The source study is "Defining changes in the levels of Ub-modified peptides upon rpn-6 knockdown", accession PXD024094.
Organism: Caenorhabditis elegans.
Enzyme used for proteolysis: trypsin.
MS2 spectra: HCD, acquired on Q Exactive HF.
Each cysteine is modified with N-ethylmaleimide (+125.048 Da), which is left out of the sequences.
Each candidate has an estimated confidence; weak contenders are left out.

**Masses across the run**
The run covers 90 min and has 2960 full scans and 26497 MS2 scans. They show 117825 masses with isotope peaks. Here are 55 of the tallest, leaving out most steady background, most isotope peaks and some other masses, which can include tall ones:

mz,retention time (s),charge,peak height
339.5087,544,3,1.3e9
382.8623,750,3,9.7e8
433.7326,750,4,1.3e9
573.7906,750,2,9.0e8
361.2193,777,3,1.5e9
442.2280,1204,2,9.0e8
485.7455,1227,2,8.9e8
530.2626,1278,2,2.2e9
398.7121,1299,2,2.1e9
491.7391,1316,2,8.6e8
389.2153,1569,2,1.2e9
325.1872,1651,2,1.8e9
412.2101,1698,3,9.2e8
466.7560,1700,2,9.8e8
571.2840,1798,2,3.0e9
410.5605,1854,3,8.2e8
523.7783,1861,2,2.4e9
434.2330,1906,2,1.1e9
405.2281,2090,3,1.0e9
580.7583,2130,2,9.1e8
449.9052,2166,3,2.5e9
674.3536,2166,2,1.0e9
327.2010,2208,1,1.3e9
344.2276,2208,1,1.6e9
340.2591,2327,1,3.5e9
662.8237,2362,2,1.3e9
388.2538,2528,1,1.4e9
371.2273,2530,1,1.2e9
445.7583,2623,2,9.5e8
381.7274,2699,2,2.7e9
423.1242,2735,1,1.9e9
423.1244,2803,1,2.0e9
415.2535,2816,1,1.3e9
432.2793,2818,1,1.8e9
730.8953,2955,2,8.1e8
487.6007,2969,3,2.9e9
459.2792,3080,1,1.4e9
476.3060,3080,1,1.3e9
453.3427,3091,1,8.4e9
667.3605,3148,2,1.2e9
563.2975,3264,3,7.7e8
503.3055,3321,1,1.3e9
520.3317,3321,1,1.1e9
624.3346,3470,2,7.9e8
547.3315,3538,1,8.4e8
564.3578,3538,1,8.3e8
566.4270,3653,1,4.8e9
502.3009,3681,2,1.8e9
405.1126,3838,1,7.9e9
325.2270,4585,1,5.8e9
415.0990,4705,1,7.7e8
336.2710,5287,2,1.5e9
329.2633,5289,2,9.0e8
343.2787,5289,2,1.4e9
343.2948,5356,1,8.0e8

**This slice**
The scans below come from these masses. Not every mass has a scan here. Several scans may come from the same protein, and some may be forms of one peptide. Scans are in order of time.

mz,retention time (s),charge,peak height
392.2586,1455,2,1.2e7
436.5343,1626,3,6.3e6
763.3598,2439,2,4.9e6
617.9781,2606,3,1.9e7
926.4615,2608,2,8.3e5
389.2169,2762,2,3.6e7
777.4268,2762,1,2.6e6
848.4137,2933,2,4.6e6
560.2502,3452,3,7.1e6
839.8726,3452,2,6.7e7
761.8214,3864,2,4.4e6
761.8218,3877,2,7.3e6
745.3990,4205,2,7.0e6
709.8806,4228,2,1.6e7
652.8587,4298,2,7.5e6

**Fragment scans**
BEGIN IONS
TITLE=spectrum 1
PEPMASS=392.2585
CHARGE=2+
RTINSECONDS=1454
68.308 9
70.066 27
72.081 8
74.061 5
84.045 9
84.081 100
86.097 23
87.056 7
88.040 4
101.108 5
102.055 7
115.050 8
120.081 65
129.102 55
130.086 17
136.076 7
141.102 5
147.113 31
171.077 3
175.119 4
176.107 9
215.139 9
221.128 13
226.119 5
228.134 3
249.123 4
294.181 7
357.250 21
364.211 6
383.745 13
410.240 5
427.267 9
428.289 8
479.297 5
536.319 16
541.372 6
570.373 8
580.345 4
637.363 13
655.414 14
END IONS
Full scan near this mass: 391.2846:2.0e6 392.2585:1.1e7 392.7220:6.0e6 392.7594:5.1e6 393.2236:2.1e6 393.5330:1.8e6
Possible sequences:
  KNIAPLK, 98%
Protein: Vitellogenin-6 (vit-6, P18948)
Explained peaks:
imm(P): 70.066
imm(K-NH3): 84.081
imm(L/I): 86.097
imm(N): 87.056
a1: 101.108
y1-H2O: 129.102
y1-NH3: 130.086
y1: 147.113
b2-NH3: 226.119
y3: 357.250
precursor-NH3 2+: 383.745
b4-NH3: 410.240
b4: 427.267
y4: 428.289
y5: 541.372
y6: 655.414

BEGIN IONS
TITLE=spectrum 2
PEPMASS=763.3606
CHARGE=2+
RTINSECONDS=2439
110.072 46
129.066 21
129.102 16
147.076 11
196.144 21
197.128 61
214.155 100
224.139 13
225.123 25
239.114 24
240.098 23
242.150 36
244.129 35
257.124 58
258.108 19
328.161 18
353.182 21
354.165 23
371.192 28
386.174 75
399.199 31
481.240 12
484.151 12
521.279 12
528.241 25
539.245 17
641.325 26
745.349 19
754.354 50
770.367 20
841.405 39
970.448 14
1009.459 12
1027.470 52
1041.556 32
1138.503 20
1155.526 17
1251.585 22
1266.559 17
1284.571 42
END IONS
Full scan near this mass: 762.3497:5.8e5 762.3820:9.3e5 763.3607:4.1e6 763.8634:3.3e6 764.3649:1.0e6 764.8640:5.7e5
Possible sequences:
  QIEQGEAELEAAHT, 99%
Protein: Vitellogenin-6 (vit-6, P18948)
Explained peaks:
imm(H): 110.072
a2: 214.155
b2-H2O: 224.139
b2-NH3: 225.123
y2-H2O: 239.114
int. EQ-H2O: 240.098
b2: 242.150
y2: 257.124
int. EQ: 258.108
y3: 328.161
b3-H2O: 353.182
b3-NH3: 354.165
b3: 371.192
y4: 399.199
b4-H2O: 481.240
y5: 528.241
b5-NH3: 539.245
y6: 641.325
precursor-H2O 2+: 754.354
y7: 770.367
y8: 841.405
y9: 970.448
y10-H2O: 1009.459
y10: 1027.470
y11-NH3: 1138.503
y11: 1155.526
b12-H2O: 1251.585
y12-H2O: 1266.559
y12: 1284.571

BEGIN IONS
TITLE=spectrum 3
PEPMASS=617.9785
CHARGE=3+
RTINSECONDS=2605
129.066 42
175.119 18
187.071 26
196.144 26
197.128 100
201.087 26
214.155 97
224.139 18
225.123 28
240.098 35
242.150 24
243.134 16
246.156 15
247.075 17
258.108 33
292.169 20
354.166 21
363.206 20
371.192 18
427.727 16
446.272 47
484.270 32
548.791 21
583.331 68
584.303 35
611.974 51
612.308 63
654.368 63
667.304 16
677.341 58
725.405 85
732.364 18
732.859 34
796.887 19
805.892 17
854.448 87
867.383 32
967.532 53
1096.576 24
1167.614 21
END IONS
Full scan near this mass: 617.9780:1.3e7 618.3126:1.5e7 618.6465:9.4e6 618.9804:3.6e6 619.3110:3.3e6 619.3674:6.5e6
Compared with scan 2, the neutral mass is about 326.21 Da heavier. Shared peaks include that scan's b2 and b3. Shifted by that mass: scan 2's y2 to 583.331 (y5 here), y3 to 654.368 (y6 here), y4 to 725.405 (y7 here), y5 to 854.448 (y8 here), y6 to 967.532 (y9 here).
Possible sequences:
  QIEQGEAELEAAHTVAR, 99%
Protein: Vitellogenin-6 (vit-6, P18948)
Explained peaks:
y1: 175.119
int. GE: 187.071
int. EA: 201.087
a2: 214.155
b2-H2O: 224.139
b2-NH3: 225.123
int. EQ-H2O: 240.098
b2: 242.150
int. IE: 243.134
y2: 246.156
int. EQ: 258.108
y5 2+: 292.169
b3-NH3: 354.166
y7 2+: 363.206
b3: 371.192
y8 2+: 427.727
y4: 446.272
y9 2+: 484.270
y10 2+: 548.791
y5: 583.331
precursor-H2O 3+: 611.974
precursor-NH3 3+: 612.308
y6: 654.368
b6-H2O: 667.304
y13 2+: 677.341
y7: 725.405
y14-H2O 2+: 732.364
y14-NH3 2+: 732.859
y15-H2O 2+: 796.887
y15 2+: 805.892
y8: 854.448
b8-H2O: 867.383
y9: 967.532
y10: 1096.576
y11: 1167.614

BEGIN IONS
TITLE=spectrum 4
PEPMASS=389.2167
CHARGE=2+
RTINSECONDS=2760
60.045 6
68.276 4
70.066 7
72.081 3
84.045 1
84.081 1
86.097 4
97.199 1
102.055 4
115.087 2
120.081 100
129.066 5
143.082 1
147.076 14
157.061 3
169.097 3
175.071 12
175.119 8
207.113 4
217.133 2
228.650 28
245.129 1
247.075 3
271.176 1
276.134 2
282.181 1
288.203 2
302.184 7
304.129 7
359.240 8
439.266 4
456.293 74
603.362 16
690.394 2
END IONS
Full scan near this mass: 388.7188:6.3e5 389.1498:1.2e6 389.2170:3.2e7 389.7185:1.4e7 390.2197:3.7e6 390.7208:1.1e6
Possible sequences:
  SSFPALR, 99%
Protein: Vitellogenin-6 (vit-6, P18948)
Explained peaks:
a1: 60.045
imm(P): 70.066
imm(L/I): 86.097
imm(F): 120.081
a2: 147.076
b2-H2O: 157.061
int. PA: 169.097
b2: 175.071
y1: 175.119
int. FP-CO: 217.133
y4 2+: 228.650
int. FP: 245.129
y2-NH3: 271.176
int. PAL: 282.181
y2: 288.203
y5 2+: 302.184
b3-H2O: 304.129
y3: 359.240
y4-NH3: 439.266
y4: 456.293
y5: 603.362
y6: 690.394

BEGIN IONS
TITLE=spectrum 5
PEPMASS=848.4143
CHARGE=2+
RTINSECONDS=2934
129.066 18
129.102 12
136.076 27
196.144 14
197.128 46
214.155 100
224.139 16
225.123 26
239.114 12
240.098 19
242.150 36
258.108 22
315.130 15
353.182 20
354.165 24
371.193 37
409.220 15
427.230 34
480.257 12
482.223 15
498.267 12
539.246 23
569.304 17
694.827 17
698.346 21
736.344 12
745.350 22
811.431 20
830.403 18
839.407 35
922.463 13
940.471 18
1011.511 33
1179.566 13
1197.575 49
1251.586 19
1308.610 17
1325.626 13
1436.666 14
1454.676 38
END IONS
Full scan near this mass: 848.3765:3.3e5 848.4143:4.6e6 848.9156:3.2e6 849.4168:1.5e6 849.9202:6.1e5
Against scan 3, the neutral mass is about 156.10 Da lighter. The peaks in common include that scan's b2 and b3. Moved by the same mass: scan 3's y5 to 427.230 (y4 here), y6 to 498.267 (y5 here), y7 to 569.304 (y6 here), y8 to 698.346 (y7 here), y9 to 811.431 (y8 here).
Possible sequences:
  QIEQGEAELEAAHTVA, 99%
Protein: Vitellogenin-6 (vit-6, P18948)
Explained peaks:
a2: 214.155
b2-H2O: 224.139
b2-NH3: 225.123
int. HT: 239.114
int. EQ-H2O: 240.098
b2: 242.150
int. EQ: 258.108
int. EQG: 315.130
b3-H2O: 353.182
b3-NH3: 354.165
b3: 371.193
y4-H2O: 409.220
y4: 427.230
y5-H2O: 480.257
b4-NH3: 482.223
y5: 498.267
b5-NH3: 539.246
y6: 569.304
b13-H2O 2+: 694.827
y7: 698.346
b14-H2O 2+: 745.350
y8: 811.431
precursor-H2O 2+: 839.407
y9-H2O: 922.463
y9: 940.471
y10: 1011.511
y12-H2O: 1179.566
y12: 1197.575
b12-H2O: 1251.586
y13-NH3: 1308.610
y13: 1325.626
y14-H2O: 1436.666
y14: 1454.676

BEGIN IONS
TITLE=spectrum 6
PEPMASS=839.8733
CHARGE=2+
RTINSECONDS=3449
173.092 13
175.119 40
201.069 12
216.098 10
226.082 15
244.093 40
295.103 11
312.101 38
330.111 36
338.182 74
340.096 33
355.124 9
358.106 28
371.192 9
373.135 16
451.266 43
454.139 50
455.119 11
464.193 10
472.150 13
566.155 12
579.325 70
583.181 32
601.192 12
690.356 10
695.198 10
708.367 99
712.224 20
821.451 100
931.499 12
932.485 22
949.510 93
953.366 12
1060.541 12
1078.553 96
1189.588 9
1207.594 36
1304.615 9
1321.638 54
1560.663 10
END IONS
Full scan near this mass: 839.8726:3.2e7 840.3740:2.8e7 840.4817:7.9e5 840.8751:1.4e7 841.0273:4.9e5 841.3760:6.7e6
Possible sequences:
  ECNEEQLEQIYR, 99%
Protein: Vitellogenin-6 (vit-6, P18948)
Explained peaks:
y1: 175.119
int. NE-CO: 216.098
int. NE-H2O: 226.082
int. NE: 244.093
a2: 330.111
y2: 338.182
b2-H2O: 340.096
int. NEE-H2O: 355.124
b2: 358.106
int. EQL: 371.192
int. NEE: 373.135
y3: 451.266
b3-H2O: 454.139
b3-NH3: 455.119
b3: 472.150
y4: 579.325
b4-H2O: 583.181
b4: 601.192
y5-H2O: 690.356
y5: 708.367
b5-H2O: 712.224
y6: 821.451
y7-H2O: 931.499
y7-NH3: 932.485
y7: 949.510
b7-H2O: 953.366
y8-H2O: 1060.541
y8: 1078.553
y9-H2O: 1189.588
y9: 1207.594
y10-NH3: 1304.615
y10: 1321.638

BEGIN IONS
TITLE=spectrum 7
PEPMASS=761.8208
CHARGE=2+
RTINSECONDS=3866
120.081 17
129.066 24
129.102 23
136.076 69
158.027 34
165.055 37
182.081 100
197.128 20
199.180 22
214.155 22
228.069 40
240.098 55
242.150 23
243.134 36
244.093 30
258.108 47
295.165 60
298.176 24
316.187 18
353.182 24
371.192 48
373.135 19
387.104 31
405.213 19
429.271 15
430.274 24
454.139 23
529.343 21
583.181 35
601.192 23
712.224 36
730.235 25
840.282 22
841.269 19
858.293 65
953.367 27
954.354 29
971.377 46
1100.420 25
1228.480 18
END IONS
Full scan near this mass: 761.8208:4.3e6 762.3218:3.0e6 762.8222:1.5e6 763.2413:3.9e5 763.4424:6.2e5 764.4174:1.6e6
Against scan 6, this peptide measures about 156.11 Da lighter. Shared peaks include that scan's b4. Shifted by that mass: scan 6's y2 to 182.081 (y1 here), y3 to 295.165 (y2 here).
Possible sequences:
  ECNEEQLEQIY, 99%
Protein: Vitellogenin-6 (vit-6, P18948)
Explained peaks:
imm(Y): 136.076
y1: 182.081
int. QL-CO: 214.155
int. EQ-H2O: 240.098
int. QL: 242.150
int. LE: 243.134
int. NE: 244.093
int. EQ: 258.108
y2: 295.165
int. EQL-H2O: 353.182
int. EQL: 371.192
int. NEE: 373.135
y3-H2O: 405.213
b3-H2O: 454.139
b4-H2O: 583.181
b4: 601.192
b5-H2O: 712.224
b5: 730.235
b6-H2O: 840.282
b6-NH3: 841.269
b6: 858.293
b7-H2O: 953.367
b7-NH3: 954.354
b7: 971.377
b8: 1100.420
b9: 1228.480

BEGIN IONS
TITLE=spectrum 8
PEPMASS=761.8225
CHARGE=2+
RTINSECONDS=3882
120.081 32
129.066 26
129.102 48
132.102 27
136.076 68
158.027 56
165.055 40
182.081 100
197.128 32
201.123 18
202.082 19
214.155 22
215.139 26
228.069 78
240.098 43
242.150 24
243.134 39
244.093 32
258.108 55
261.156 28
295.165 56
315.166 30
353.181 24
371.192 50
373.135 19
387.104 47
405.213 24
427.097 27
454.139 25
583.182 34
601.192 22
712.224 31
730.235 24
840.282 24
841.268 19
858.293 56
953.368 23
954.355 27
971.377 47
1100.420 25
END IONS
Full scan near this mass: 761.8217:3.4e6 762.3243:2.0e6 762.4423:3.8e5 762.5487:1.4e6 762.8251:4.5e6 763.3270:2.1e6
Same precursor as scan 7 and at about the same time. The peaks in common include scan 7's b4, b5, b6, b7, b8, y1 and y2.
Possible sequences:
  ECNEEQLEQIY, 99%
Protein: Vitellogenin-6 (vit-6, P18948)
Explained peaks:
imm(Y): 136.076
y1: 182.081
int. QL-CO: 214.155
int. LE-CO: 215.139
int. EQ-H2O: 240.098
int. QL: 242.150
int. LE: 243.134
int. NE: 244.093
int. EQ: 258.108
y2: 295.165
int. EQL-H2O: 353.181
int. EQL: 371.192
int. NEE: 373.135
y3-H2O: 405.213
b3-H2O: 454.139
b4-H2O: 583.182
b4: 601.192
b5-H2O: 712.224
b5: 730.235
b6-H2O: 840.282
b6-NH3: 841.268
b6: 858.293
b7-H2O: 953.368
b7-NH3: 954.355
b7: 971.377
b8: 1100.420

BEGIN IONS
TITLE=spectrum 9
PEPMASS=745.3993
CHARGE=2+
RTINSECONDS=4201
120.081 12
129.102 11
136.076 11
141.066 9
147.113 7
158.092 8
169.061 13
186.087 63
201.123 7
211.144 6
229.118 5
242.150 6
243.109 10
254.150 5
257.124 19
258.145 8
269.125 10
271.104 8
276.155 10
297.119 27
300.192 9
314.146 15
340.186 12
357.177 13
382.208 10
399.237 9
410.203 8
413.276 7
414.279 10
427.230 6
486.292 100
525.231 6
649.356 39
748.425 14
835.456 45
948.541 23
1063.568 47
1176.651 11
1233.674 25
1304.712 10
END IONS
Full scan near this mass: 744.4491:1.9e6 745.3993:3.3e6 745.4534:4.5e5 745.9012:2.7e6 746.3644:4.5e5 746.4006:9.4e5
Possible sequences:
  ANAGLDLSVYPLEK, 99%
Protein: Vitellogenin-6 (vit-6, P18948)
Explained peaks:
y1-H2O: 129.102
imm(Y): 136.076
y1: 147.113
a2: 158.092
b2-NH3: 169.061
b2: 186.087
int. LS: 201.123
int. PL: 211.144
int. LD: 229.118
int. AGL: 242.150
int. NAG: 243.109
b3: 257.124
y2-H2O: 258.145
y2: 276.155
b4-NH3: 297.119
int. LSV: 300.192
b4: 314.146
int. PLE: 340.186
int. AGLD: 357.177
a5: 399.237
b5-NH3: 410.203
b5: 427.230
y4: 486.292
b6-NH3: 525.231
y5: 649.356
y6: 748.425
y7: 835.456
y8: 948.541
y9: 1063.568
y10: 1176.651
y11: 1233.674
y12: 1304.712

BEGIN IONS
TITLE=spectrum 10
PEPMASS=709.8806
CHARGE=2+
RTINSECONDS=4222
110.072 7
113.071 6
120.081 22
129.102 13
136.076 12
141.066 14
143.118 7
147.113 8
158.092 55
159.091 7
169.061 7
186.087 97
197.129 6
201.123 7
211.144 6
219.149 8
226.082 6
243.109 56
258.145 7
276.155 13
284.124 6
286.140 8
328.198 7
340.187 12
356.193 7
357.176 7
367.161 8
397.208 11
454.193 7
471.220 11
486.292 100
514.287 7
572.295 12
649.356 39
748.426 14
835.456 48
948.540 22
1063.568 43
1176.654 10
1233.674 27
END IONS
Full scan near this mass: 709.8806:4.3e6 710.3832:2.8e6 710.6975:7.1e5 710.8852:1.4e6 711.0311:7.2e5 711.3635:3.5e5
Relative to scan 9, this peptide measures about 71.04 Da lighter. Recurring here: that scan's y4, y5, y6, y7, y8, y9, y10 and y11. Shifted by that mass: that scan's b3 to 186.087 (b2 here), b4 to 243.109 (b3 here), b5 to 356.193 (b4 here).
Possible sequences:
  NAGLDLSVYPLEK, 99%
Protein: Vitellogenin-6 (vit-6, P18948)
Explained peaks:
y1-H2O: 129.102
imm(Y): 136.076
y1: 147.113
a2: 158.092
b2-NH3: 169.061
b2: 186.087
int. LS: 201.123
int. PL: 211.144
b3-NH3: 226.082
b3: 243.109
y2-H2O: 258.145
y2: 276.155
int. GLD: 286.140
a4: 328.198
int. PLE: 340.187
b4: 356.193
int. AGLD: 357.176
b5-NH3: 454.193
b5: 471.220
y4: 486.292
y5: 649.356
y6: 748.426
y7: 835.456
y8: 948.540
y9: 1063.568
y10: 1176.654
y11: 1233.674

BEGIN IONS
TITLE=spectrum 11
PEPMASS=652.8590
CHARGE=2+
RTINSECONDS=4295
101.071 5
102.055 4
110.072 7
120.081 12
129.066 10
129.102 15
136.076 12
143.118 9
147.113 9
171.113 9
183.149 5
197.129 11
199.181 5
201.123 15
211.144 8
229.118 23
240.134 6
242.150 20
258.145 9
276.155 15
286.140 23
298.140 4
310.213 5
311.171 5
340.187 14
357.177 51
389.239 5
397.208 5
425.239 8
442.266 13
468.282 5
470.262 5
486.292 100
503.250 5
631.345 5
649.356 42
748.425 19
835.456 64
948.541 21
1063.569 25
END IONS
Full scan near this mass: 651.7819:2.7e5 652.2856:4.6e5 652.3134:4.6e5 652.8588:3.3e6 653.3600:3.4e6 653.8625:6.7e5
Against scan 10, this peptide measures about 114.04 Da lighter. Recurring here: that scan's y1, y2, y4, y5, y6, y7, y8 and y9. Shifted by that mass: scan 10's b3 to 129.066 (b2 here), b4 to 242.150 (b3 here), b5 to 357.177 (b4 here).
Possible sequences:
  AGLDLSVYPLEK, 99%
Protein: Vitellogenin-6 (vit-6, P18948)
Explained peaks:
a2: 101.071
imm(E): 102.055
b2: 129.066
y1-H2O: 129.102
imm(Y): 136.076
int. GL-CO: 143.118
y1: 147.113
int. GL: 171.113
int. PL-CO: 183.149
int. LS: 201.123
int. PL: 211.144
int. LD: 229.118
b3: 242.150
y2-H2O: 258.145
y2: 276.155
int. GLD: 286.140
int. PLE: 340.187
b4: 357.177
y3: 389.239
a5: 442.266
y4-H2O: 468.282
b5: 470.262
y4: 486.292
int. YPLE: 503.250
y5-H2O: 631.345
y5: 649.356
y6: 748.425
y7: 835.456
y8: 948.541
y9: 1063.569

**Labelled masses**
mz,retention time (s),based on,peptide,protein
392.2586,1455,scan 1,KNIAPLK,vit-6
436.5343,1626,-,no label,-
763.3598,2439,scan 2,QIEQGEAELEAAHT,vit-6
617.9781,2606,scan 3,QIEQGEAELEAAHTVAR,vit-6
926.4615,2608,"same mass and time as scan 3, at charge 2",QIEQGEAELEAAHTVAR,vit-6
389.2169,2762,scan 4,SSFPALR,vit-6
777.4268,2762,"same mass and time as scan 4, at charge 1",SSFPALR,vit-6
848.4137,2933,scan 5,QIEQGEAELEAAHTVA,vit-6
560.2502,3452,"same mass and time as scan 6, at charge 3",ECNEEQLEQIYR,vit-6
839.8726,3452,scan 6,ECNEEQLEQIYR,vit-6
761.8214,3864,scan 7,ECNEEQLEQIY,vit-6
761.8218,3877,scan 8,ECNEEQLEQIY,vit-6
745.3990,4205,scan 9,ANAGLDLSVYPLEK,vit-6
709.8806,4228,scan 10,NAGLDLSVYPLEK,vit-6
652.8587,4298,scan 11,AGLDLSVYPLEK,vit-6

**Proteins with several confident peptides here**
- Scans 1, 2, 3, 4, 5, 6, 7, 8, 9, 10 and 11: 10 peptides of Vitellogenin-6 (vit-6, P18948). These scans cover residues 360-376, 383-394, 436-442, 474-480 and 544-557 of its 1651 residues.